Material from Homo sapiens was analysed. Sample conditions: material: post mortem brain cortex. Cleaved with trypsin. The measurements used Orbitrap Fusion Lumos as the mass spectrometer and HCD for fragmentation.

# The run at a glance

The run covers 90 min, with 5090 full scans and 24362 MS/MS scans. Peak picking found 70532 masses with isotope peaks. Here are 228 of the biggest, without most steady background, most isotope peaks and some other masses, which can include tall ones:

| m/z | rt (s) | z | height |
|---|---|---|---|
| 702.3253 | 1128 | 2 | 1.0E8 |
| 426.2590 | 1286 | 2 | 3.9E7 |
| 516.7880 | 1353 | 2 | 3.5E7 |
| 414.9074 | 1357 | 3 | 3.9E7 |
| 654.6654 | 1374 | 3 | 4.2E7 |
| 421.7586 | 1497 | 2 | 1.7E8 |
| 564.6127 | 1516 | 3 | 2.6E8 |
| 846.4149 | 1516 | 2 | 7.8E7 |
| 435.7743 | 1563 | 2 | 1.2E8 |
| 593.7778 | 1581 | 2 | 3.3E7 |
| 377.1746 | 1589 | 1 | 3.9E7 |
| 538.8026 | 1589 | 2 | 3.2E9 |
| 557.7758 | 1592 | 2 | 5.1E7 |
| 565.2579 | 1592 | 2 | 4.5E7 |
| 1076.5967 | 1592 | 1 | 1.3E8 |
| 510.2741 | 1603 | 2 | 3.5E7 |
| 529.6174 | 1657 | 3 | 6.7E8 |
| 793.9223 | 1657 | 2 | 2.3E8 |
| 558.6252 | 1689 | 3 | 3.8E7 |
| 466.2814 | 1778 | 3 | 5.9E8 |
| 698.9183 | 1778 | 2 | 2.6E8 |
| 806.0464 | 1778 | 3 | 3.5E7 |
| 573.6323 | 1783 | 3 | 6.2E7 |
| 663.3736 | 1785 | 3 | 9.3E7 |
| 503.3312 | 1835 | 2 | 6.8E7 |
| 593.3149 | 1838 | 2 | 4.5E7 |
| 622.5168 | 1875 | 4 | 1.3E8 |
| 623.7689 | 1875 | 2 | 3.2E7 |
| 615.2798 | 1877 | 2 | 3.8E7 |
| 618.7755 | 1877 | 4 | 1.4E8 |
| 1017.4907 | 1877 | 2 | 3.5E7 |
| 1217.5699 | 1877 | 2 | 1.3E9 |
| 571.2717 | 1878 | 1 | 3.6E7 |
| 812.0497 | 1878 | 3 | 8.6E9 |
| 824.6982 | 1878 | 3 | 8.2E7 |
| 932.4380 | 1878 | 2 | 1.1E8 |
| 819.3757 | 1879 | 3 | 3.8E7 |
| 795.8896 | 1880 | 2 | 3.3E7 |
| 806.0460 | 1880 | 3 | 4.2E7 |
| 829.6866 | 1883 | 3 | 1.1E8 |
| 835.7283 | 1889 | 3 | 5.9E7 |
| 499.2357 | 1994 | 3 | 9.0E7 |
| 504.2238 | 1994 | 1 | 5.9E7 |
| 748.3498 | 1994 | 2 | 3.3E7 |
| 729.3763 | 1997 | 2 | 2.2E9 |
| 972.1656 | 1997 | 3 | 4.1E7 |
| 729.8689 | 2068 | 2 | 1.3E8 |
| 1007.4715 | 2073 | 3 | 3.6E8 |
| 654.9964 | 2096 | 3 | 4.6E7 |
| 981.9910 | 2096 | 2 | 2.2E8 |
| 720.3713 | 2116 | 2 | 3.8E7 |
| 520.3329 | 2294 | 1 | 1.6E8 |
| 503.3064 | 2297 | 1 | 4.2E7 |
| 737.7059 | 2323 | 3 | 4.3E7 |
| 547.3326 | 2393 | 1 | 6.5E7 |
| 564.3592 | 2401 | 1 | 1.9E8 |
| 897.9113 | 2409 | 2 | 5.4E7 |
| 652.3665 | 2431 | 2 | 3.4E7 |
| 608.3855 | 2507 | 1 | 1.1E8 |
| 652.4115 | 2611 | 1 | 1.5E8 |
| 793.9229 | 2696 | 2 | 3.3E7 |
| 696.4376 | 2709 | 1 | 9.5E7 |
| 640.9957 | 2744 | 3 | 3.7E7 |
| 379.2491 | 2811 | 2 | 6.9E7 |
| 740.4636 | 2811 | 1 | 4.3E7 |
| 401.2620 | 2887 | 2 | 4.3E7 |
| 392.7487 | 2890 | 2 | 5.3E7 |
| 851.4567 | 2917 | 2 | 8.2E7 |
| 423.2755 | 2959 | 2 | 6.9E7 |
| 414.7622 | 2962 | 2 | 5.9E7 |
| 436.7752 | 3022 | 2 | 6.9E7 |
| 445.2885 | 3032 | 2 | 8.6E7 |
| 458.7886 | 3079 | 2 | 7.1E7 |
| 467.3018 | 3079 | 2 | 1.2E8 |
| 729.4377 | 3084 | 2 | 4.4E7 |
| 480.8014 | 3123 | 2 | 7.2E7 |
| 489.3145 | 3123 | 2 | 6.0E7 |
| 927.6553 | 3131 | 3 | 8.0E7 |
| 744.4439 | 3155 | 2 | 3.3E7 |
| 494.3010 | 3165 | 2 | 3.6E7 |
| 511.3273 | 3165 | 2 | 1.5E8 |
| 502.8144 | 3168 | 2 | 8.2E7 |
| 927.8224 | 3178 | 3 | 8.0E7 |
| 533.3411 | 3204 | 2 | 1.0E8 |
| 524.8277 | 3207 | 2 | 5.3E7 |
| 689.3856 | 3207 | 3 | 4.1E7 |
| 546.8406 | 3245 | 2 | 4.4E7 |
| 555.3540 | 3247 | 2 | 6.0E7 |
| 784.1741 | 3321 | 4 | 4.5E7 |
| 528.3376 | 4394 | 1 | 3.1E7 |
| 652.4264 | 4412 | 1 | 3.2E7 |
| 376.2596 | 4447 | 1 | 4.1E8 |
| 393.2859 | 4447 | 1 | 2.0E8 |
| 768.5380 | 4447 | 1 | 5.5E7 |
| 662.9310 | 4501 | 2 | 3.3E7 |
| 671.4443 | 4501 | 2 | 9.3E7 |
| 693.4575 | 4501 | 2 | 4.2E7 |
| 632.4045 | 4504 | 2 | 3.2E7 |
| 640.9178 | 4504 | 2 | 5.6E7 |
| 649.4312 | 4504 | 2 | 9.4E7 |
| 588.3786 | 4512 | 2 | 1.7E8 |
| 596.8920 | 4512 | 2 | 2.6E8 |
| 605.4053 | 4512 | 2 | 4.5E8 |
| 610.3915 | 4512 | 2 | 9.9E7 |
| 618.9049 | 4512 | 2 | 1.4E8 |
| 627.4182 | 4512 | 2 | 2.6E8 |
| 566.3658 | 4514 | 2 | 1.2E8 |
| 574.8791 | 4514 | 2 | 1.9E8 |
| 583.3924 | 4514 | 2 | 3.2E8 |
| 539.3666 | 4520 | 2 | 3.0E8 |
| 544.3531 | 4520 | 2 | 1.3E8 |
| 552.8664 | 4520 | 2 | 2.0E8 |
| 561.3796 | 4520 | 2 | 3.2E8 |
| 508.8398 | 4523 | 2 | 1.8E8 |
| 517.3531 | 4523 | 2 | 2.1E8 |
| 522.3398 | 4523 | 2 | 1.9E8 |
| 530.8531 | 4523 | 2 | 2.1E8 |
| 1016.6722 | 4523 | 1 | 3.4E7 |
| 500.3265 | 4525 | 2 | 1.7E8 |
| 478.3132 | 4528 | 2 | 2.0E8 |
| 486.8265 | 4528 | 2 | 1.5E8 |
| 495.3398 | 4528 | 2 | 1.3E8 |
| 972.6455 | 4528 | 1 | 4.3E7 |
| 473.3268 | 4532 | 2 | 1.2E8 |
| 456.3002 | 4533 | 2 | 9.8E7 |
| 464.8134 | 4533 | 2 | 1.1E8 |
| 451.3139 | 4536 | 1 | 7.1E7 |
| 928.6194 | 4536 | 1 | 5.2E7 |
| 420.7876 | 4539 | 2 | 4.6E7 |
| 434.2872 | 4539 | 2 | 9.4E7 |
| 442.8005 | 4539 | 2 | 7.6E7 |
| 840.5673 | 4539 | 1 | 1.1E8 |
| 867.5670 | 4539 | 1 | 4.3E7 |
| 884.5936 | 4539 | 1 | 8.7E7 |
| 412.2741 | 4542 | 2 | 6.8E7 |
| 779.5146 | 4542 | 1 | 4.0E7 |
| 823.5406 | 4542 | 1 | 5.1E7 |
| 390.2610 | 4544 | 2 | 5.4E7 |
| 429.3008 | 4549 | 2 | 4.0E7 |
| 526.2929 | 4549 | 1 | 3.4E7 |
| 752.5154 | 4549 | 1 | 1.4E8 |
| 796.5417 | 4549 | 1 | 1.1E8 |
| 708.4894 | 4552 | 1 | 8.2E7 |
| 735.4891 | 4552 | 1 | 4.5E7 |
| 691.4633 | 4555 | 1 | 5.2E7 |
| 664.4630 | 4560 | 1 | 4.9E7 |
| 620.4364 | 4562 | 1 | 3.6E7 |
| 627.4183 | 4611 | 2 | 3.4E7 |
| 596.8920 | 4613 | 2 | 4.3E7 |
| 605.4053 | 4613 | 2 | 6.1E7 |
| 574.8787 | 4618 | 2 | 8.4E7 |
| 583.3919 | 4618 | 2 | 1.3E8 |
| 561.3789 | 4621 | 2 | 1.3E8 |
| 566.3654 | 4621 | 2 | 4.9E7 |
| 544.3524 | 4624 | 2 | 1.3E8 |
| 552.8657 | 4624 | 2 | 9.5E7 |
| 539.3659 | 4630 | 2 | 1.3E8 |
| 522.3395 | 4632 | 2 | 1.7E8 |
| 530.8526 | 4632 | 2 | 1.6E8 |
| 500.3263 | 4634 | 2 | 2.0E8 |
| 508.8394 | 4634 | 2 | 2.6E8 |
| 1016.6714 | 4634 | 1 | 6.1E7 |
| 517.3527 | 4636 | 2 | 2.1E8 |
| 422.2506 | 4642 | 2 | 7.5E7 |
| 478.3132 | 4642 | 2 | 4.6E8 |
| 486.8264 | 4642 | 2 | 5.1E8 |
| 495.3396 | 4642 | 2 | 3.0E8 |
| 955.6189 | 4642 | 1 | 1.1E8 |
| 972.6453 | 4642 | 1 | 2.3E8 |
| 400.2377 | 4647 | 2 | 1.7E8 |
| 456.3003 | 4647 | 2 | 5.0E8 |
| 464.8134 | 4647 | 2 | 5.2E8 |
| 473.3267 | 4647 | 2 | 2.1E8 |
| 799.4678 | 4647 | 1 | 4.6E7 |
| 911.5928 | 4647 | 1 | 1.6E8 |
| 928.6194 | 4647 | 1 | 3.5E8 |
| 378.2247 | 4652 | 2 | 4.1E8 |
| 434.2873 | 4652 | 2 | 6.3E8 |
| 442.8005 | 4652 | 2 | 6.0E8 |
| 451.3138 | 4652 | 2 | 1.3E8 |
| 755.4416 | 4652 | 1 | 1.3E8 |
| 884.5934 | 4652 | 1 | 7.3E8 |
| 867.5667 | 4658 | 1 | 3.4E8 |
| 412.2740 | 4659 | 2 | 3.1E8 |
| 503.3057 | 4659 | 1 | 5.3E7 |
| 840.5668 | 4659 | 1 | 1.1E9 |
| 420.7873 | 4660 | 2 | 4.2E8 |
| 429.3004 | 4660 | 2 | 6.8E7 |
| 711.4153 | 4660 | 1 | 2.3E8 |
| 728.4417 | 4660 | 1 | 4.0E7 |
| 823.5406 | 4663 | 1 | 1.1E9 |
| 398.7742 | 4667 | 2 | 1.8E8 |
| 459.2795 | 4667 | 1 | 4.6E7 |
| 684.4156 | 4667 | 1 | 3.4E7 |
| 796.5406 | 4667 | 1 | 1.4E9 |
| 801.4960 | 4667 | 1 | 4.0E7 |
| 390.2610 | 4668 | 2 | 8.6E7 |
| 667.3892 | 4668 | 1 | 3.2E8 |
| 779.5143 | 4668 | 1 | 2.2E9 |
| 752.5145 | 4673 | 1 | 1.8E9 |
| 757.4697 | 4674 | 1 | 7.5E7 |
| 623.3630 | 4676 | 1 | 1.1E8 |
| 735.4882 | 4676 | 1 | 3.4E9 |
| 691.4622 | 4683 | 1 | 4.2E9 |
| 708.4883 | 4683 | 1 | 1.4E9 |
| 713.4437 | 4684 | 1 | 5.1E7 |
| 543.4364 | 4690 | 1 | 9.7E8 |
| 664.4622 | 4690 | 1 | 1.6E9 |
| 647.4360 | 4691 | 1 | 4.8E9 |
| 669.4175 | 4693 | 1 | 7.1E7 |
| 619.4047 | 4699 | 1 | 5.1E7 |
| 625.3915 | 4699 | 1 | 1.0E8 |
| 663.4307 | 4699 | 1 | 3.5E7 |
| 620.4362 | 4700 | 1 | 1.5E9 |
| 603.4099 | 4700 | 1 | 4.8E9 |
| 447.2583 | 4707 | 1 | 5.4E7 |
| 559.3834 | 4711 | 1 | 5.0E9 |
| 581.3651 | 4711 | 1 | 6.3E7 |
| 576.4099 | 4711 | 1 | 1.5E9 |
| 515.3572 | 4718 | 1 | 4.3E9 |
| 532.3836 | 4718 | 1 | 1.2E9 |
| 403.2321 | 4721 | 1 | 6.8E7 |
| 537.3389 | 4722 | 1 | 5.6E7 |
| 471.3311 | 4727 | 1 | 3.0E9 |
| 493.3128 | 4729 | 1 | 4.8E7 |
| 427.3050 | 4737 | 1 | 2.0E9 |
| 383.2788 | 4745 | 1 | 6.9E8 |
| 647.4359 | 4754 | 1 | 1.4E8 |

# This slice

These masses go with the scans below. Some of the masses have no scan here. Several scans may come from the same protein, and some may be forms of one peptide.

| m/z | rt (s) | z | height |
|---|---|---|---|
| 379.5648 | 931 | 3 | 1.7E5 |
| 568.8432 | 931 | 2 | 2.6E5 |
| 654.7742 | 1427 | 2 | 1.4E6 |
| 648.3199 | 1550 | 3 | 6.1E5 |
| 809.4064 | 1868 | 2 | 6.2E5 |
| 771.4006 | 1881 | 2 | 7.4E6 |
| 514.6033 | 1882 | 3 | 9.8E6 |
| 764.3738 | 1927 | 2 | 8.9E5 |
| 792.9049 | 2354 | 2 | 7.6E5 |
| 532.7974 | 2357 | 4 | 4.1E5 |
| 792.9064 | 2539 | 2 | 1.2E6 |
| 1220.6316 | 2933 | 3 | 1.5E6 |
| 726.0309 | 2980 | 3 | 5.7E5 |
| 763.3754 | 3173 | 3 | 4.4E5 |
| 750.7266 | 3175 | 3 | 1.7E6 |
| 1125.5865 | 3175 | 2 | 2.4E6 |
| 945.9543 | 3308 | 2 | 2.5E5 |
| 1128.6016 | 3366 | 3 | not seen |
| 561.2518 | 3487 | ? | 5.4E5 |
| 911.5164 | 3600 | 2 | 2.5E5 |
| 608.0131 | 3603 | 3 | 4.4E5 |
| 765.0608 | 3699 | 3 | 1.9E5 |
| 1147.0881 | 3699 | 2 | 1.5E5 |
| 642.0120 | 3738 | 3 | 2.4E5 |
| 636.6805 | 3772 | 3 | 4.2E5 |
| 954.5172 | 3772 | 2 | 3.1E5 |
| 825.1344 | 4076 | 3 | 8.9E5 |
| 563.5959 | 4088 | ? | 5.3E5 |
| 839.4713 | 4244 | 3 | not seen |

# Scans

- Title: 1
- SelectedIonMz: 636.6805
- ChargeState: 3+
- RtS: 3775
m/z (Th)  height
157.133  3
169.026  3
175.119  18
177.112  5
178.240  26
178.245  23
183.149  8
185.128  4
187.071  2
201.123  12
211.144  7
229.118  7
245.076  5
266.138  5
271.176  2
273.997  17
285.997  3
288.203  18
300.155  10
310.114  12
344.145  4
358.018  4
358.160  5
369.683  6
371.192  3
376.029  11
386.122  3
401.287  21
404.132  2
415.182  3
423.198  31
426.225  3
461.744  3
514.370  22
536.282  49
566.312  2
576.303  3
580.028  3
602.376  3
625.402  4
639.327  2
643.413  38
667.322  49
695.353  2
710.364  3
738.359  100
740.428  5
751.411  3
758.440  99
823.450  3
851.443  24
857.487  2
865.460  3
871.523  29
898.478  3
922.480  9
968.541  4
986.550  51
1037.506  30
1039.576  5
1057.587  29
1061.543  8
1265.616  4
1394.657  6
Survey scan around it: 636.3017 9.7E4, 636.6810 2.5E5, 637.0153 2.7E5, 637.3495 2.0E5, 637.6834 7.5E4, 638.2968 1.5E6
Peptide call: [Carbamyl]-EHLLMALADLDELLIR (fairly confident)
Source protein: Basement membrane-specific heparan sulfate proteoglycan core protein (HSPG2, P98160)
Assigned peaks: 157.133 int AL-CO, 175.119 y1, 185.128 int AL, 187.071 int AD, 201.123 int DL-CO, 229.118 int DL, 245.076 int DE, 271.176 y2-NH3, 288.203 y2, 300.155 int LAD, 310.114 b2, 344.145 int DLD, 358.160 int LDE, 369.683 b6++, 371.192 int ALAD, 401.287 y3, 415.182 int ADLD, 423.198 b3, 426.225 b7++, 461.744 b8++, 514.370 y4, 536.282 b4, 625.402 y5-H2O, 639.327 a5, 643.413 y5, 667.322 b5, 710.364 a6, 738.359 b6, 740.428 y6-H2O, 758.440 y6, 823.450 a7, 851.443 b7, 871.523 y7, 922.480 b8, 968.541 y8-H2O, 986.550 y8, 1037.506 b9, 1039.576 y9-H2O, 1057.587 y9, 1265.616 b11, 1394.657 b12

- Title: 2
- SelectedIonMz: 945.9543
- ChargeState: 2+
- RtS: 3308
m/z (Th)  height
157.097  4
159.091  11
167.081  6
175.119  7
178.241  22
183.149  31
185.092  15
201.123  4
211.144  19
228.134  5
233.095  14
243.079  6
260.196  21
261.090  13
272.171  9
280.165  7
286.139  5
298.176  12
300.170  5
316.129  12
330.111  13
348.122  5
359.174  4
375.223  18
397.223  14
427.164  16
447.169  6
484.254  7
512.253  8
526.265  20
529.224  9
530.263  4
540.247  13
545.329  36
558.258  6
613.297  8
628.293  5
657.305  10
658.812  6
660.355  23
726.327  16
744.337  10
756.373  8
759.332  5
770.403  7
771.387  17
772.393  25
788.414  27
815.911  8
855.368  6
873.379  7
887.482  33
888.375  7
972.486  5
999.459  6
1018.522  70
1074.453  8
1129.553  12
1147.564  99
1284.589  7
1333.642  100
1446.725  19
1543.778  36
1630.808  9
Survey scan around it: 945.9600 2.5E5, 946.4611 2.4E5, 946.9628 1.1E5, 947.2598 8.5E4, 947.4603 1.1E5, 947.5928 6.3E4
Peptide call: EMSPLWEMVQDGIDLK (confident)
Source protein: Cysteine desulfurase (NFS1, Q9Y697)
Assigned peaks: 157.097 int SP-CO, 159.091 Imm-W, 167.081 int SP-H2O, 183.149 int PL-CO, 185.092 int SP, 211.144 int PL, 228.134 int VQ, 233.095 a2, 243.079 b2-H2O, 260.196 y2, 261.090 b2, 280.165 int SPL-H2O, 286.139 int DGI, 298.176 int SPL, 300.170 int LW, 316.129 int WE, 330.111 b3-H2O, 348.122 b3, 359.174 int MVQ, 375.223 y3, 397.223 int PLW, 427.164 b4-H2O, 447.169 int WEM, 484.254 int SPLW, 526.265 int PLWE, 530.263 a5, 540.247 b5-H2O, 545.329 y5, 558.258 b5, 657.305 int PLWEM, 658.812 y11-NH3++, 660.355 y6, 726.327 b6-H2O, 744.337 b6, 756.373 int PLWEMV, 770.403 y7-H2O, 771.387 y7-NH3, 772.393 y13++, 788.414 y7, 815.911 y14++, 855.368 b7-H2O, 873.379 b7, 887.482 y8, 1018.522 y9, 1129.553 y10-H2O, 1147.564 y10, 1333.642 y11, 1446.725 y12, 1543.778 y13, 1630.808 y14

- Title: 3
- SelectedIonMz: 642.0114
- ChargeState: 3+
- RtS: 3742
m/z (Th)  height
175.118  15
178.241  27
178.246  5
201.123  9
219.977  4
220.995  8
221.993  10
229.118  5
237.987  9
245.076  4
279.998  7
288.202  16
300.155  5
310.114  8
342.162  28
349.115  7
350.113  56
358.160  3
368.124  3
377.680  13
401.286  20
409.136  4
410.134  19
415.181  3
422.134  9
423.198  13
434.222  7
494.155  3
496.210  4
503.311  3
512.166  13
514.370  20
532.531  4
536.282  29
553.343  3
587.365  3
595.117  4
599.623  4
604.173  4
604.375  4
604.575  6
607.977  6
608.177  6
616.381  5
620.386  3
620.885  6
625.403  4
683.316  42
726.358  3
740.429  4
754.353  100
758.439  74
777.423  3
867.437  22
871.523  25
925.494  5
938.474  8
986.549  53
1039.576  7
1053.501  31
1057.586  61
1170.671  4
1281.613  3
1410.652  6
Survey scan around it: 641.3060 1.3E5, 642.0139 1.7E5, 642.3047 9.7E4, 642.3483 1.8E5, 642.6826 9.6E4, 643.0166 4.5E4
Compared with scan 1, the neutral mass is about 15.99 Da heavier. The peaks in common include that scan's y1, y2, y3, y4, y6, y7, y8 and y9. Moved by the same mass, divided by the ion's charge: that scan's b5 to 683.316, b6 to 754.353, b6++ to 377.680, b7 to 867.437, b7++ to 434.222.
Peptide call: [Carbamyl]-EHLLM[Oxidation]ALADLDELLIR (fairly confident)
Source protein: Basement membrane-specific heparan sulfate proteoglycan core protein (HSPG2, P98160)
Assigned peaks: 175.118 y1, 201.123 int DL-CO, 229.118 int DL, 245.076 int DE, 288.202 y2, 300.155 int LAD, 310.114 b2, 342.162 b5++, 358.160 int LDE, 377.680 b6++, 401.286 y3, 415.181 int ADLD, 423.198 b3, 434.222 b7++, 514.370 y4, 536.282 b4, 625.403 y5-H2O, 683.316 b5, 726.358 a6, 740.429 y6-H2O, 754.353 b6, 758.439 y6, 867.437 b7, 871.523 y7, 938.474 b8, 986.549 y8, 1039.576 y9-H2O, 1053.501 b9, 1057.586 y9, 1170.671 y10, 1281.613 b11, 1410.652 b12

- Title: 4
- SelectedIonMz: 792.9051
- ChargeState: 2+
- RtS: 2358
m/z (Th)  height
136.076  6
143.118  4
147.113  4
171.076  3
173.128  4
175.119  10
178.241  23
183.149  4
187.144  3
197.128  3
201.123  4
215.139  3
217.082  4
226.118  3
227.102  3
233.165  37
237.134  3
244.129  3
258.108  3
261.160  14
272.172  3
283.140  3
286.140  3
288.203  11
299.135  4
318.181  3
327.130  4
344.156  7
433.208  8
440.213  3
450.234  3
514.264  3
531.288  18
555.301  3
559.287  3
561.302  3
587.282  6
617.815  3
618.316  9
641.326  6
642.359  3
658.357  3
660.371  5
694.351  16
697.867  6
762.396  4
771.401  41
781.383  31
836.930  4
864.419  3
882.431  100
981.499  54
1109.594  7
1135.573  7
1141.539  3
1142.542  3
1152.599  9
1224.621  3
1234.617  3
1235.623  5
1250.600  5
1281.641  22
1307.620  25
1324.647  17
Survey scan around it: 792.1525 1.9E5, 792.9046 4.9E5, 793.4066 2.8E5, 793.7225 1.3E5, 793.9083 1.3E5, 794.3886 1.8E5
Peptide call: not identified

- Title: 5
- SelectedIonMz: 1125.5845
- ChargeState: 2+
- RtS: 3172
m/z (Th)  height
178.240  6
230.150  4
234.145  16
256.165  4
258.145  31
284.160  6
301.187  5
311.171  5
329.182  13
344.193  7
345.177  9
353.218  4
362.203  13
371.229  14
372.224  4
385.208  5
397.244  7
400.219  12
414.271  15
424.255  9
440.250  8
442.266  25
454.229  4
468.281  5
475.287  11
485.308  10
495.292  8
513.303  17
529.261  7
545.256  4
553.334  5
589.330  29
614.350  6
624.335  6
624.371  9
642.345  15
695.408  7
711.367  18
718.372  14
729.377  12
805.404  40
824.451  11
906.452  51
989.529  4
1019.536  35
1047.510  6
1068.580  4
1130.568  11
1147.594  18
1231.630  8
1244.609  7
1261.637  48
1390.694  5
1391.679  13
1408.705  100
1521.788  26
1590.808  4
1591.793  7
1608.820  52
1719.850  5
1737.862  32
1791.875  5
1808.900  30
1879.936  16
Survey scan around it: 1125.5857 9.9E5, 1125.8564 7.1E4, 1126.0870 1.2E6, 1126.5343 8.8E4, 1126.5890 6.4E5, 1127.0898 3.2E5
Peptide call: SGILAAESIFNQLTSENLQSK (confident)
Source protein: Electron transfer flavoprotein-ubiquinone oxidoreductase, mitochondrial (ETFDH, Q16134)
Assigned peaks: 230.150 a3, 234.145 y2, 256.165 int LAA, 258.145 b3, 311.171 int LQS-H2O, 329.182 int LQS, 344.193 y3-H2O, 345.177 y3-NH3, 353.218 b4-H2O, 362.203 y3, 371.229 b4, 385.208 int LAAE, 414.271 a5, 424.255 b5-H2O, 442.266 b5, 475.287 y4, 485.308 a6, 495.292 b6-H2O, 513.303 b6, 589.330 y5, 614.350 a7, 624.335 b7-H2O, 642.345 b7, 711.367 b8-H2O, 718.372 y6, 729.377 b8, 805.404 y7, 824.451 b9-H2O, 906.452 y8, 989.529 b10, 1019.536 y9, 1130.568 y10-NH3, 1147.594 y10, 1231.630 b12, 1244.609 y11-NH3, 1261.637 y11, 1390.694 y12-H2O, 1391.679 y12-NH3, 1408.705 y12, 1521.788 y13, 1590.808 y14-H2O, 1591.793 y14-NH3, 1608.820 y14, 1719.850 y15-H2O, 1737.862 y15, 1791.875 y16-NH3, 1808.900 y16, 1879.936 y17

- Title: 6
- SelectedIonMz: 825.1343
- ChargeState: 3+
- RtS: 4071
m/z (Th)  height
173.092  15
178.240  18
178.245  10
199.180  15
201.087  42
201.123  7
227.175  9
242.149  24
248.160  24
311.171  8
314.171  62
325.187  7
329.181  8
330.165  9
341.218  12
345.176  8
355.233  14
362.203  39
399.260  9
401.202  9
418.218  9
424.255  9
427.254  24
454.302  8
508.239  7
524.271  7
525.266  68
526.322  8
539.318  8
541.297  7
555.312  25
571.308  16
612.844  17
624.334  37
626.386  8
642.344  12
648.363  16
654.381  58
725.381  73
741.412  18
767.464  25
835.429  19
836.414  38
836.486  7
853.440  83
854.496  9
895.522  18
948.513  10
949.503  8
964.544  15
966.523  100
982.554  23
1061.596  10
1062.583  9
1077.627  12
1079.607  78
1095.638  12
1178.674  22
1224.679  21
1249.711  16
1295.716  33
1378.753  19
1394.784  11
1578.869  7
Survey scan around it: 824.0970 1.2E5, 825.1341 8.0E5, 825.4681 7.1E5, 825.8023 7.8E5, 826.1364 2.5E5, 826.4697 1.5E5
Peptide call: AELLQVLQSLEAVLIQTVYNTK (confident)
Source protein: Basement membrane-specific heparan sulfate proteoglycan core protein (HSPG2, P98160)
Assigned peaks: 173.092 a2, 199.180 int LL-CO, 201.087 b2, 201.123 int SL, 227.175 int LL, 242.149 int LQ, 248.160 y2, 311.171 int LQS-H2O, 314.171 b3, 329.181 int LQS, 330.165 int SLE, 341.218 int LQV, 345.176 y3-NH3, 355.233 int LLQ, 362.203 y3, 399.260 a4, 401.202 int SLEA, 418.218 y7-H2O++, 427.254 b4, 454.302 int LLQV, 508.239 y4-NH3, 525.266 y4, 555.312 b5, 624.334 y5, 626.386 a6, 654.381 b6, 725.381 y6, 767.464 b7, 835.429 y7-H2O, 836.414 y7-NH3, 853.440 y7, 895.522 b8, 948.513 y8-H2O, 949.503 y8-NH3, 964.544 b9-H2O, 966.523 y8, 982.554 b9, 1061.596 y9-H2O, 1062.583 y9-NH3, 1077.627 b10-H2O, 1079.607 y9, 1095.638 b10, 1178.674 y10, 1224.679 b11, 1249.711 y11, 1295.716 b12, 1378.753 y12, 1394.784 b13, 1578.869 y14

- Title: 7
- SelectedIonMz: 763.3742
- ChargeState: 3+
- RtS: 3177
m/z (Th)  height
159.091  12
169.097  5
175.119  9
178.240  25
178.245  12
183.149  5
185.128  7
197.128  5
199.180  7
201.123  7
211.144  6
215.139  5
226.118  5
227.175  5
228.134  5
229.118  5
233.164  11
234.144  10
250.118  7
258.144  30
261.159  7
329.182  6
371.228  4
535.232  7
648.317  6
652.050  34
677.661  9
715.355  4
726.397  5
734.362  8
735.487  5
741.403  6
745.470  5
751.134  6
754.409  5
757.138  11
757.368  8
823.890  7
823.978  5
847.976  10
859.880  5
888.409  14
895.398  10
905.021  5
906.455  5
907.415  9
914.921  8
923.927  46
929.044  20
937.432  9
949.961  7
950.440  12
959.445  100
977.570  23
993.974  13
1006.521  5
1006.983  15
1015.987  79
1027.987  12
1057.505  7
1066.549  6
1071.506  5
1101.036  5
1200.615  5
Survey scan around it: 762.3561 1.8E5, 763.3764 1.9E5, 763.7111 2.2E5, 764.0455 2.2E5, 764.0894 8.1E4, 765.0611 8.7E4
Peptide call: SGILAAESIFNQLTSENLQSK + a calcium ion in place of two protons (+37.947 Da) (site open) (doubtful)
Source protein: Electron transfer flavoprotein-ubiquinone oxidoreductase, mitochondrial (ETFDH, Q16134), if the peptide is right
Assigned peaks: 185.128 int LA, 197.128 int LT-H2O, 199.180 int IL-CO, 201.123 int SI, 215.139 int LT, 227.175 int IL, 228.134 int NL, 233.164 int IF-CO, 234.144 y2, 258.144 b3, 261.159 int IF, 329.182 int LQS, 371.228 b4, 677.661 y18+++, 715.355 y19+++, 734.362 y20+++, 757.368 precursor-H2O+++, 823.890 y14++, 888.409 y15++, 914.921 y16-H2O++, 923.927 y16++, 950.440 y17-H2O++, 959.445 y17++, 1006.983 y18-H2O++, 1015.987 y18++, 1101.036 y20++

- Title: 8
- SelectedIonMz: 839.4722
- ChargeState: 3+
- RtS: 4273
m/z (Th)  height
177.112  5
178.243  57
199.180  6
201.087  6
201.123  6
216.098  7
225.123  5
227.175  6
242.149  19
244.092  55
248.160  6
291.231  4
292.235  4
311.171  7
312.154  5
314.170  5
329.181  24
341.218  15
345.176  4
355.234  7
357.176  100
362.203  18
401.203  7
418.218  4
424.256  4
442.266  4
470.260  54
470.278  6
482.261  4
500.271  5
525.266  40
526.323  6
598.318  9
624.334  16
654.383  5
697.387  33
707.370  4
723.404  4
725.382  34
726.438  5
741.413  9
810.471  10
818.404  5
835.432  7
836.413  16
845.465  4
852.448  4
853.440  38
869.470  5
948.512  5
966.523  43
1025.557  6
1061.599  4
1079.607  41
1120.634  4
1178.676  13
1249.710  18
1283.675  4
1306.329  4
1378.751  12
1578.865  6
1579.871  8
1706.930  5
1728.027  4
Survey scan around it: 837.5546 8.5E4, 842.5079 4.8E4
Relative to scan 6, this peptide measures about 43.01 Da heavier. Shared peaks include that scan's y6, y7, y8, y9, y10, y11, y12 and y14. Moved by the same mass: that scan's b3 to 357.176, b4 to 470.260, b5 to 598.318, b6 to 697.387, b7 to 810.471.
Peptide call: [Carbamyl]-AELLQVLQSLEAVLIQTVYNTK (fairly confident)
Source protein: Basement membrane-specific heparan sulfate proteoglycan core protein (HSPG2, P98160)
Assigned peaks: 199.180 int LL-CO, 201.087 int EA, 201.123 int SL, 216.098 a2, 227.175 int LL, 242.149 int LQ, 244.092 b2, 248.160 y2, 314.170 int LEA, 329.181 a3, 341.218 int LQV, 345.176 y3-NH3, 355.234 int LLQ, 357.176 b3, 362.203 y3, 401.203 int SLEA, 418.218 y7-H2O++, 442.266 a4, 470.260 b4, 525.266 y4, 598.318 b5, 624.334 y5, 697.387 b6, 707.370 y6-H2O, 725.382 y6, 810.471 b7, 835.432 y7-H2O, 836.413 y7-NH3, 853.440 y7, 948.512 y8-H2O, 966.523 y8, 1025.557 b9, 1061.599 y9-H2O, 1079.607 y9, 1120.634 b10-H2O, 1178.676 y10, 1249.710 y11, 1378.751 y12, 1578.865 y14, 1579.871 y14 iso1, 1706.930 y15

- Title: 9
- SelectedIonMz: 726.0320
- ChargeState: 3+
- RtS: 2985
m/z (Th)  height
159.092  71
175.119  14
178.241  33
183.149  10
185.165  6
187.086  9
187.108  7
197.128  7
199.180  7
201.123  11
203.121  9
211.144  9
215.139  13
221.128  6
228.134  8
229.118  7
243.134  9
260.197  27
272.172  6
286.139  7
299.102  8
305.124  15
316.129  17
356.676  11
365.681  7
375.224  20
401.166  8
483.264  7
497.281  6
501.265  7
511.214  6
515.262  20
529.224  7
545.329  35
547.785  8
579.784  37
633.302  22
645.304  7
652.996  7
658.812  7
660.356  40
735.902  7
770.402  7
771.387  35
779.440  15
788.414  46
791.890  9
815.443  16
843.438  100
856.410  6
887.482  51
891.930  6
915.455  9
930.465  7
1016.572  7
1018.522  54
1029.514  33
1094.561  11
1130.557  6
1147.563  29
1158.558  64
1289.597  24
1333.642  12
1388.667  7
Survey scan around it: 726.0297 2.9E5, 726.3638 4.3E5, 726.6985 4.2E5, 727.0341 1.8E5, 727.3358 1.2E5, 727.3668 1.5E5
Relative to scan 2, this peptide measures about 285.18 Da heavier. Recurring here: that scan's y3, y5, y6, y7, y8, y9, y10 and y11. Moved by the same mass: scan 2's b3 to 633.302 (b5 here), b5 to 843.438 (b7 here), b6 to 1029.514 (b8 here), b7 to 1158.558 (b9 here).
Peptide call: LREM[Oxidation]SPLWEMVQDGIDLK (confident)
Source protein: Cysteine desulfurase (NFS1, Q9Y697)
Assigned peaks: 159.092 Imm-W, 183.149 int PL-CO, 201.123 int ID-CO, 211.144 int PL, 228.134 int VQ, 229.118 int ID, 260.197 y2, 286.139 int DGI, 316.129 int WE, 356.676 b6-H2O++, 365.681 b6++, 375.224 y3, 401.166 int DGID, 515.262 b8++, 545.329 y5, 579.784 b9++, 633.302 b5, 645.304 b10++, 658.812 y11-NH3++, 660.356 y6, 770.402 y7-H2O, 771.387 y7-NH3, 779.440 b7-CH4SO, 788.414 y7, 815.443 a7, 843.438 b7, 887.482 y8, 1018.522 y9, 1029.514 b8, 1094.561 b9-CH4SO, 1130.557 a9, 1147.563 y10, 1158.558 b9, 1289.597 b10, 1333.642 y11, 1388.667 b11

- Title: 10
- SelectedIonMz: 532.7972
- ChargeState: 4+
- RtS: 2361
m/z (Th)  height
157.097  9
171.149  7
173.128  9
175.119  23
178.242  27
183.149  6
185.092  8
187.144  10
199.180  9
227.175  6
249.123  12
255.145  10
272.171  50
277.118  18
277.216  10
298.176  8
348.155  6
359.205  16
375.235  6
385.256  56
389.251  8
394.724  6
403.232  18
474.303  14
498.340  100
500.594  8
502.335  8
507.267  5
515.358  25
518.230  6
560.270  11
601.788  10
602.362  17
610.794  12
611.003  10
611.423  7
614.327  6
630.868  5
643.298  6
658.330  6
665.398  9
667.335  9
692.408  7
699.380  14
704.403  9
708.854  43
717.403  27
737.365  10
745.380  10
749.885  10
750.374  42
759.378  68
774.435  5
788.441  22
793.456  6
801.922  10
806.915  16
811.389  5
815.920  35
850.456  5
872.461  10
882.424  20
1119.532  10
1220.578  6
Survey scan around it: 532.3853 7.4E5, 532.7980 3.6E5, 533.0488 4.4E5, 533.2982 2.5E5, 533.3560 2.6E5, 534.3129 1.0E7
Peptide call: SPLPWQHRLEGDTLIIPR (confident)
Source protein: Basement membrane-specific heparan sulfate proteoglycan core protein (HSPG2, P98160)
Assigned peaks: 157.097 a2, 175.119 y1, 185.092 b2, 199.180 int LI-CO, 227.175 int LI, 255.145 y2-NH3, 272.171 y2, 298.176 b3, 385.256 y3, 498.340 y4, 611.003 y15+++, 611.423 y5, 708.854 b12++, 750.374 b13-H2O++, 759.378 b13++, 774.435 y13++, 806.915 b14-H2O++, 815.920 b14++, 872.461 b15++

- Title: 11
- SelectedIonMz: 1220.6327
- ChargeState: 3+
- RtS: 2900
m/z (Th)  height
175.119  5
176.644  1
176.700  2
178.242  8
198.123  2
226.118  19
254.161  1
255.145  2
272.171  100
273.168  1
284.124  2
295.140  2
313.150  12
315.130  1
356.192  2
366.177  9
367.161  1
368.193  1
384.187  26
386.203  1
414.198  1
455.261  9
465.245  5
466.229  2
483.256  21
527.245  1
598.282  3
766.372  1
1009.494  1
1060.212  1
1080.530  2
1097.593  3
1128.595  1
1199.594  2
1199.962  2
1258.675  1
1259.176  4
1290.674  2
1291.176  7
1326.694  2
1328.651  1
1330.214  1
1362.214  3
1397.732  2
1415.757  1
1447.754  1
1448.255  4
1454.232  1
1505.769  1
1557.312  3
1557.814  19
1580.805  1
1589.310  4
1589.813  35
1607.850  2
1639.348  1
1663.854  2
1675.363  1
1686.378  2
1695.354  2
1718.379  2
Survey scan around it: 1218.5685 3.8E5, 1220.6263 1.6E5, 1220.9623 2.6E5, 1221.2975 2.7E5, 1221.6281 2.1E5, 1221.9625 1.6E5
Peptide call: PQSAVPADTAAAPEVGPVLRPLYM[Oxidation]DVQATTPLDPR (tentative) or PQSAVPADTAAAP[Oxidation]EVGPVLRPLYMDVQATTPLDPR (doubtful) or PQSAVPADTAAAPEVGP[Oxidation]VLRPLYMDVQATTPLDPR (doubtful) or PQSAVPADTAAAPEVGPVLRP[Oxidation]LYMDVQATTPLDPR (doubtful)
The site of the modification is ambiguous.
Source protein: Cysteine desulfurase (NFS1, Q9Y697)
Assigned peaks for the first candidate: 175.119 y1, 198.123 a2, 226.118 b2, 254.161 y2-H2O, 255.145 y2-NH3, 272.171 y2, 284.124 int PAD, 295.140 b3-H2O, 313.150 b3, 356.192 a4, 366.177 b4-H2O, 367.161 b4-NH3, 384.187 b4, 386.203 int QSAV, 414.198 int DVQA, 455.261 a5, 465.245 b5-H2O, 466.229 b5-NH3, 483.256 b5, 527.245 int PADTAA, 766.372 b8, 1009.494 b11, 1080.530 b12, 1097.593 y10, 1258.675 y23-CH4SO++, 1259.176 y23-CH4SO++ iso1, 1290.674 y23++, 1415.757 y27-CH4SO++, 1447.754 y27++, 1448.255 y27++ iso1, 1557.312 y30-CH4SO++, 1580.805 b31++, 1589.310 y30++

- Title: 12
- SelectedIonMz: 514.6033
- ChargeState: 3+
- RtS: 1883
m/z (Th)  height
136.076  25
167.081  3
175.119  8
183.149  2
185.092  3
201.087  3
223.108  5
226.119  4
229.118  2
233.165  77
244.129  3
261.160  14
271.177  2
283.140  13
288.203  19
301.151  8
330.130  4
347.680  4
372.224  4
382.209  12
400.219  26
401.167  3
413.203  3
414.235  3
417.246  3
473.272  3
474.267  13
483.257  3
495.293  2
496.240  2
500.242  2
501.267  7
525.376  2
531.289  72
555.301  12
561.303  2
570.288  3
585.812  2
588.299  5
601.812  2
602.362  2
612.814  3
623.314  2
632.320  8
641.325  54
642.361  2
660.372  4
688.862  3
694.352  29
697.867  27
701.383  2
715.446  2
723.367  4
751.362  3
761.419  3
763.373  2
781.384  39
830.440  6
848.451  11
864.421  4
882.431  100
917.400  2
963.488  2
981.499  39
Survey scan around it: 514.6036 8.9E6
Peptide call: FLGDKVTSYGGELR (confident)
Source protein: Basement membrane-specific heparan sulfate proteoglycan core protein (HSPG2, P98160)
Assigned peaks: 136.076 Imm-Y, 175.119 y1, 233.165 a2, 244.129 int DK, 261.160 b2, 271.177 y2-NH3, 288.203 y2, 301.151 int GDK, 347.680 y6++, 400.219 y3-NH3, 414.235 int LGDK, 417.246 y3, 474.267 y4, 531.289 y5, 555.301 y10++, 561.303 b5, 612.814 y11++, 632.320 y12-H2O++, 641.325 y12++, 642.361 b6-H2O, 660.372 b6, 688.862 y13-H2O++, 694.352 y6, 697.867 y13++, 761.419 b7, 763.373 y7-H2O, 781.384 y7, 830.440 b8-H2O, 848.451 b8, 864.421 y8-H2O, 882.431 y8, 963.488 y9-H2O, 981.499 y9

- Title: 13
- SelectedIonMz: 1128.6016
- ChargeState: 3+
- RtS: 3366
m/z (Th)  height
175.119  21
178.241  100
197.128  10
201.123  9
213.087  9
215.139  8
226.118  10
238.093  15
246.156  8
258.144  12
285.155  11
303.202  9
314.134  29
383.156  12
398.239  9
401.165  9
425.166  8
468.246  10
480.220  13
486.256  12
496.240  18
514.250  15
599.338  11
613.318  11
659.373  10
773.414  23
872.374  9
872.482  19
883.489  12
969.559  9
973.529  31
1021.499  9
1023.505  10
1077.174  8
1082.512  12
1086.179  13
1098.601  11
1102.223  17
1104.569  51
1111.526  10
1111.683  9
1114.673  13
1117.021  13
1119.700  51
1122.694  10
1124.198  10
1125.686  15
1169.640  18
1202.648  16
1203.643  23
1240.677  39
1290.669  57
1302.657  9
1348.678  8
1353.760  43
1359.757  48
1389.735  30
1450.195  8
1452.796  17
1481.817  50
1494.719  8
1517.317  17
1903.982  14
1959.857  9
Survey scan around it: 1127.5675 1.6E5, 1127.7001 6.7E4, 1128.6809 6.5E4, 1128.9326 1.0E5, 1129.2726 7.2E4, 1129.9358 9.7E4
Peptide call: SGIIDLKELEAAIQPDTSLVSVMTVNNEIGVK (confident)
Source protein: Cysteine desulfurase (NFS1, Q9Y697)
Assigned peaks: 201.123 int SL, 213.087 int PD, 226.118 int QP, 258.144 b3, 303.202 y3, 314.134 int PDT, 401.165 int PDTS, 468.246 b5-H2O, 486.256 b5, 514.250 int PDTSL, 599.338 b6, 613.318 int PDTSLV, 659.373 y6, 773.414 y7, 872.482 y8, 969.559 b9, 973.529 y9, 1098.601 b10, 1104.569 y10, 1169.640 b11, 1203.643 y11, 1240.677 b12, 1290.669 y12, 1353.760 b13, 1389.735 y13, 1481.817 b14

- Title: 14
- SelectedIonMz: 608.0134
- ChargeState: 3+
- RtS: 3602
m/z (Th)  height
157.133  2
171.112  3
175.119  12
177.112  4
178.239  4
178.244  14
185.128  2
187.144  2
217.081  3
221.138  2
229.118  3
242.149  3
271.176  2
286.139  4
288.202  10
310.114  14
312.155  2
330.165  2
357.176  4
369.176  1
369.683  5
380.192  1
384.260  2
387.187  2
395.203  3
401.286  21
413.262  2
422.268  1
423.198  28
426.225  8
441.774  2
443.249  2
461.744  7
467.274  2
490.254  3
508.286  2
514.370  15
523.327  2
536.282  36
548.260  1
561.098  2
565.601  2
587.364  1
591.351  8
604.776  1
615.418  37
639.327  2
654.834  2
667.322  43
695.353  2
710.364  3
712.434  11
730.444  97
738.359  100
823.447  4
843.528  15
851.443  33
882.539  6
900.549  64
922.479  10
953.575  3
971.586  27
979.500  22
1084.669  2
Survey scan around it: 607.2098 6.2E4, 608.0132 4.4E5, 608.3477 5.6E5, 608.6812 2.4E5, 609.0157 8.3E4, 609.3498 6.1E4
Peptide call: [Carbamyl]-EHLLMALAGIDTLLIR (fairly confident)
Source protein: Basement membrane-specific heparan sulfate proteoglycan core protein (HSPG2, P98160)
Assigned peaks: 157.133 int AL-CO, 171.112 int GI, 175.119 y1, 185.128 int AL, 217.081 int DT, 229.118 int ID, 242.149 int LAG, 271.176 y2-NH3, 286.139 int GID, 288.202 y2, 310.114 b2, 312.155 int IDT-H2O, 330.165 int IDT, 357.176 int AGID, 369.683 b6++, 384.260 y3-NH3, 387.187 int GIDT, 395.203 a3, 401.286 y3, 413.262 y7-H2O++, 422.268 y7++, 423.198 b3, 426.225 b7++, 441.774 y8-H2O++, 443.249 int IDTL, 461.744 b8++, 490.254 b9++, 508.286 a4, 514.370 y4, 536.282 b4, 615.418 y5, 639.327 a5, 654.834 b12++, 667.322 b5, 710.364 a6, 712.434 y6-H2O, 730.444 y6, 738.359 b6, 823.447 a7, 843.528 y7, 851.443 b7, 882.539 y8-H2O, 900.549 y8, 922.479 b8, 953.575 y9-H2O, 971.586 y9, 979.500 b9, 1084.669 y10

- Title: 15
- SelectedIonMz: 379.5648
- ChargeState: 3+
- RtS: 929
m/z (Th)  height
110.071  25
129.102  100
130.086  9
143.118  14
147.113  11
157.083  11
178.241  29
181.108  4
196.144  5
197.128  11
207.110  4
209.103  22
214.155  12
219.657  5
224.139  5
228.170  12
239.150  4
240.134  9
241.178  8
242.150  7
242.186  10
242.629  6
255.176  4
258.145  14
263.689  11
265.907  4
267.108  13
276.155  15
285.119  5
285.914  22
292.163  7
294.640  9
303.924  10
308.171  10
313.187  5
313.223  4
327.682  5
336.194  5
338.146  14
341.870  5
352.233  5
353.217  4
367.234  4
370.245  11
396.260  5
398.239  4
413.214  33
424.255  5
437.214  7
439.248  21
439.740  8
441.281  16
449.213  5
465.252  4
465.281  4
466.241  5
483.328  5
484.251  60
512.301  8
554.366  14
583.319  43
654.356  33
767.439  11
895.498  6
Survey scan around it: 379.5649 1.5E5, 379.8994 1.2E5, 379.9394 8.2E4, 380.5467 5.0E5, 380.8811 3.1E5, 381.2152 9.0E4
Peptide call: LKQLAVAHEK (confident)
Source protein: Electron transfer flavoprotein-ubiquinone oxidoreductase, mitochondrial (ETFDH, Q16134)
Assigned peaks: 110.071 Imm-H, 129.102 y1-H2O, 130.086 y1-NH3, 147.113 y1, 181.108 int AH-CO, 207.110 y3++, 209.103 int AH, 214.155 int QL-CO, 242.150 int QL, 242.186 b2, 242.629 y4++, 258.145 y2-H2O, 267.108 int HE, 276.155 y2, 292.163 y5++, 308.171 int VAH, 313.187 int QLA, 327.682 y6++, 338.146 int AHE, 341.870 y9+++, 352.233 b3-H2O, 353.217 b3-NH3, 370.245 b3, 413.214 y3, 437.214 int VAHE, 439.248 y8-H2O++, 439.740 y8-NH3++, 441.281 int KQLA, 466.241 y4-H2O, 483.328 b4, 484.251 y4, 512.301 y9++, 554.366 b5, 583.319 y5, 654.356 y6, 767.439 y7, 895.498 y8

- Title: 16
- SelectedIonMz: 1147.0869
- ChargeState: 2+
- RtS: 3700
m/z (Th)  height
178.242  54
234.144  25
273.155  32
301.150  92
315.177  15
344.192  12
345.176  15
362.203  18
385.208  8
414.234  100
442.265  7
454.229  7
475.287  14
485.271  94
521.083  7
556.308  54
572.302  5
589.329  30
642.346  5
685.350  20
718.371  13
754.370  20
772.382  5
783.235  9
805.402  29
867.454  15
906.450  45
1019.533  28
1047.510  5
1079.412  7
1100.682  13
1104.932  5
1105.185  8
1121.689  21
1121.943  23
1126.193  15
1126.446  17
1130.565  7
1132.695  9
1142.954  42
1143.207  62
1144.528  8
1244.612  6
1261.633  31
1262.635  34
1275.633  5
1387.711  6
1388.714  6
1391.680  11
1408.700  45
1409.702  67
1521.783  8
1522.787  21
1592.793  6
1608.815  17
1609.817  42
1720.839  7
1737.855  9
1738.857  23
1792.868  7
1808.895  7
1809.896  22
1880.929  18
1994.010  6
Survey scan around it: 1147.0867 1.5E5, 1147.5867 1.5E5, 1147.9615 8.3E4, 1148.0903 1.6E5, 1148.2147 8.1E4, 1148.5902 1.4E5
Against scan 5, this peptide measures about 43.00 Da heavier. The peaks in common include that scan's y8, y9, y11, y12, y13, y14, y15 and y16. Shifted by that mass: that scan's b3 to 301.150, b4 to 414.234, b5 to 485.271, b6 to 556.308, b7 to 685.350.
Peptide call: [Carbamyl]-SGILAAESIFNQLTSENLQSK (fairly confident)
Source protein: Electron transfer flavoprotein-ubiquinone oxidoreductase, mitochondrial (ETFDH, Q16134)
Assigned peaks: 234.144 y2, 273.155 a3, 301.150 b3, 344.192 y3-H2O, 345.176 y3-NH3, 362.203 y3, 385.208 int LAAE, 414.234 b4, 475.287 y4, 485.271 b5, 556.308 b6, 572.302 y5-NH3, 589.329 y5, 685.350 b7, 718.371 y6, 754.370 b8-H2O, 772.382 b8, 805.402 y7, 867.454 b9-H2O, 906.450 y8, 1019.533 y9, 1130.565 y10-NH3, 1244.612 y11-NH3, 1261.633 y11, 1262.635 y11 iso1, 1387.711 b13, 1388.714 b13 iso1, 1391.680 y12-NH3, 1408.700 y12, 1409.702 y12 iso1, 1521.783 y13, 1608.815 y14, 1720.839 y15-NH3, 1737.855 y15, 1808.895 y16

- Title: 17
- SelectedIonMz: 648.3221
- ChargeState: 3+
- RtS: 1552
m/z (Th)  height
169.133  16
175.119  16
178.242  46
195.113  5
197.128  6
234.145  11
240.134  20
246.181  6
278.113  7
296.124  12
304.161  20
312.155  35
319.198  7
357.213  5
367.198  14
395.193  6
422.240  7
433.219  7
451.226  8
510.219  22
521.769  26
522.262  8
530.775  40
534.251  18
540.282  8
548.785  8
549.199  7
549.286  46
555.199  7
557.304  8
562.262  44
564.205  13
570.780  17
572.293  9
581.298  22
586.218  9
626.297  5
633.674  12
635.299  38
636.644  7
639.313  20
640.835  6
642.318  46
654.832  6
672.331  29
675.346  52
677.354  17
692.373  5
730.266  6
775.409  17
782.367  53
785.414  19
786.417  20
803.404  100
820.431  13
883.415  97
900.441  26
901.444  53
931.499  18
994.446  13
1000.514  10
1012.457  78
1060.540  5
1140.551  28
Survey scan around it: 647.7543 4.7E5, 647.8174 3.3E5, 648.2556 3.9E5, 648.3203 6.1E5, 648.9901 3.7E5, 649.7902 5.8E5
Peptide call: RFEELQKETFTTEER (confident)
Source protein: 2-oxoadipate dehydrogenase complex component E1 (DHTKD1, Q96HY7)
Assigned peaks: 175.119 y1, 304.161 y2, 433.219 b3, 521.769 b8-H2O++, 522.262 b8-NH3++, 530.775 b8++, 534.251 y4, 562.262 b4, 570.780 y9++, 572.293 b9-H2O++, 581.298 b9++, 626.297 y10-NH3++, 635.299 y5, 642.318 precursor-H2O+++, 654.832 b10++, 675.346 b5, 775.409 a6, 782.367 y6, 803.404 b6, 883.415 y7, 931.499 b7, 994.446 y8-H2O, 1012.457 y8, 1060.540 b8, 1140.551 y9

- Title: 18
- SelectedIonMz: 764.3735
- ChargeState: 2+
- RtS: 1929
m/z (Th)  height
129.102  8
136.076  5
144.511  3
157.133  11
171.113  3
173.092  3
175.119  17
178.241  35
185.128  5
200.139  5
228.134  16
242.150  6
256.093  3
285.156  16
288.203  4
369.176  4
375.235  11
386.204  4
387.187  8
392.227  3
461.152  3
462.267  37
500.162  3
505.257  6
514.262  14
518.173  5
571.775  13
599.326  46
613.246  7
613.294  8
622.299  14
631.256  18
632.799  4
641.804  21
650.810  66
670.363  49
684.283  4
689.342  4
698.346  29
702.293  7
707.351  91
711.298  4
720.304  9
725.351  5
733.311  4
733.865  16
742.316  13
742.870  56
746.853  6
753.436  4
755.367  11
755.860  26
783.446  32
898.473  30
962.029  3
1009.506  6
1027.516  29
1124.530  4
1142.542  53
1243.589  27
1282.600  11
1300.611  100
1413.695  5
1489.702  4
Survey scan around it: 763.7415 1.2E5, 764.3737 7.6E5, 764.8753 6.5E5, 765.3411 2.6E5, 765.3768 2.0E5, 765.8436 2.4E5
Peptide call: [Carbamyl]-AIGTDEDLAHSSIR (leaning)
Source protein: Cysteine desulfurase (NFS1, Q9Y697), if the peptide is right
Assigned peaks: 157.133 int LA-CO, 171.113 int IG, 175.119 y1, 185.128 int LA, 200.139 a2, 228.134 b2, 285.156 b3, 288.203 y2, 375.235 y3, 386.204 b4, 387.187 int IGTD, 392.227 y7++, 461.152 int TDED, 462.267 y4, 505.257 y9-H2O++, 514.262 y9++, 571.775 y10++, 599.326 y5, 613.294 y11-H2O++, 622.299 y11++, 641.804 y12-H2O++, 650.810 y12++, 670.363 y6, 698.346 y13-H2O++, 707.351 y13++, 755.367 precursor-H2O++, 755.860 precursor-NH3++, 783.446 y7, 898.473 y8, 1009.506 y9-H2O, 1027.516 y9, 1124.530 y10-H2O, 1142.542 y10, 1243.589 y11, 1282.600 y12-H2O, 1300.611 y12, 1413.695 y13

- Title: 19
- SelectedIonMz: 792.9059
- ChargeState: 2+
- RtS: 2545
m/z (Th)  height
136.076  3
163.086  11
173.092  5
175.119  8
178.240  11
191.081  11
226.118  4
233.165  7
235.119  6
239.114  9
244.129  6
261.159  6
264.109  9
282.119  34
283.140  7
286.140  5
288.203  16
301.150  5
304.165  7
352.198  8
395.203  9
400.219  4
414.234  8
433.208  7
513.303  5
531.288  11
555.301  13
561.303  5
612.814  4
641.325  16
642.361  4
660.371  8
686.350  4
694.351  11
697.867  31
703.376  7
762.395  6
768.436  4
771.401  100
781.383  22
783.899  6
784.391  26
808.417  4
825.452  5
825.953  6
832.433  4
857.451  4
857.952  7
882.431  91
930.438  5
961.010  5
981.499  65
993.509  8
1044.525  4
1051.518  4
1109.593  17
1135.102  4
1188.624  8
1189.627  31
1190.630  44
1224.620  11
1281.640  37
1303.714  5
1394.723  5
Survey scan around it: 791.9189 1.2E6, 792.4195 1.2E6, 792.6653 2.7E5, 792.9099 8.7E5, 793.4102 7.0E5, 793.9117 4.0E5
Against scan 12, the neutral mass is about 43.01 Da heavier. Recurring here: that scan's y6, y7, y8, y9, y10++, y11++, y12++ and y13++. Shifted by that mass: that scan's b2 to 304.165, b6 to 703.376.
Peptide call: [Carbamyl]-FLGDKVTSYGGELR (fairly confident)
Source protein: Basement membrane-specific heparan sulfate proteoglycan core protein (HSPG2, P98160)
Assigned peaks: 136.076 Imm-Y, 163.086 a1, 175.119 y1, 191.081 b1, 244.129 int DK, 286.140 int LGD, 288.203 y2, 301.150 int GDK, 304.165 b2, 400.219 y3-NH3, 414.234 int LGDK, 433.208 y8-NH3++, 531.288 y5, 555.301 y10++, 612.814 y11++, 641.325 y12++, 686.350 b6-NH3, 694.351 y6, 697.867 y13++, 703.376 b6, 781.383 y7, 783.899 precursor-H2O++, 784.391 precursor-NH3++, 882.431 y8, 981.499 y9, 1109.593 y10, 1224.620 y11, 1281.640 y12, 1394.723 y13

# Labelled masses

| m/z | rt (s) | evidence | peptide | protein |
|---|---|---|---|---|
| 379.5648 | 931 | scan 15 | LKQLAVAHEK | ETFDH |
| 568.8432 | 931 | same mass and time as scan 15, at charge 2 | LKQLAVAHEK | ETFDH |
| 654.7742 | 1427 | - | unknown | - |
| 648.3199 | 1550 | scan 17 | RFEELQKETFTTEER | DHTKD1 |
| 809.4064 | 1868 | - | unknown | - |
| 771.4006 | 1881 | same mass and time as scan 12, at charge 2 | FLGDKVTSYGGELR | HSPG2 |
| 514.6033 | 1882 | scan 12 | FLGDKVTSYGGELR | HSPG2 |
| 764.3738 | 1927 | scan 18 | [Carbamyl]-AIGTDEDLAHSSIR (uncertain) | NFS1, if the peptide is right |
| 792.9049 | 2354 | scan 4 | unknown | - |
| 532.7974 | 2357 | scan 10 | SPLPWQHRLEGDTLIIPR | HSPG2 |
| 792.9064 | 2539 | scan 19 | [Carbamyl]-FLGDKVTSYGGELR | HSPG2 |
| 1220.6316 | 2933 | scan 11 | PQSAVPADTAAAPEVGPVLRPLYM[Oxidation]DVQATTPLDPR (site uncertain) | NFS1 |
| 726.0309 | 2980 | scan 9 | LREM[Oxidation]SPLWEMVQDGIDLK | NFS1 |
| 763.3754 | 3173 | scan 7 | SGILAAESIFNQLTSENLQSK and a calcium ion in place of two protons (+37.947 Da), position not fixed by the fragments (only a guess) | ETFDH, if the peptide is right |
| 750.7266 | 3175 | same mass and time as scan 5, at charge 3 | SGILAAESIFNQLTSENLQSK | ETFDH |
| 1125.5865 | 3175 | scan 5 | SGILAAESIFNQLTSENLQSK | ETFDH |
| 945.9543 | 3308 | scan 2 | EMSPLWEMVQDGIDLK | NFS1 |
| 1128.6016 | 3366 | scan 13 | SGIIDLKELEAAIQPDTSLVSVMTVNNEIGVK | NFS1 |
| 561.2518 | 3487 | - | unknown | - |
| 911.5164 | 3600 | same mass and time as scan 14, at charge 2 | [Carbamyl]-EHLLMALAGIDTLLIR | HSPG2 |
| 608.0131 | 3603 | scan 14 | [Carbamyl]-EHLLMALAGIDTLLIR | HSPG2 |
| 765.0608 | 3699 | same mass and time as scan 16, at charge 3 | [Carbamyl]-SGILAAESIFNQLTSENLQSK | ETFDH |
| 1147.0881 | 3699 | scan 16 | [Carbamyl]-SGILAAESIFNQLTSENLQSK | ETFDH |
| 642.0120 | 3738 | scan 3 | [Carbamyl]-EHLLM[Oxidation]ALADLDELLIR | HSPG2 |
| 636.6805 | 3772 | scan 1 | [Carbamyl]-EHLLMALADLDELLIR | HSPG2 |
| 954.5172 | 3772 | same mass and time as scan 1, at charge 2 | [Carbamyl]-EHLLMALADLDELLIR | HSPG2 |
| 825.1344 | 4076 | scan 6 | AELLQVLQSLEAVLIQTVYNTK | HSPG2 |
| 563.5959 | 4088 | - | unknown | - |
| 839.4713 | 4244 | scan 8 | [Carbamyl]-AELLQVLQSLEAVLIQTVYNTK | HSPG2 |

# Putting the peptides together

- Scans 1, 3, 6, 8, 10, 12, 14 and 19: 5 peptides of Basement membrane-specific heparan sulfate proteoglycan core protein (HSPG2, P98160). These scans cover residues 680-701, 997-1010, 1075-1090, 1479-1494 and 3250-3267 of its 4391 residues.
- Scans 2, 9, 11 and 13: 4 peptides of Cysteine desulfurase (NFS1, Q9Y697). These scans cover residues 38-72, 181-212 and 433-450 of its 457 residues. Scan 18 may belong here too.
- Scans 5, 15 and 16: 2 peptides of Electron transfer flavoprotein-ubiquinone oxidoreductase, mitochondrial (ETFDH, Q16134). These scans cover residues 87-96 and 406-426 of its 617 residues. Scan 7 may belong here too.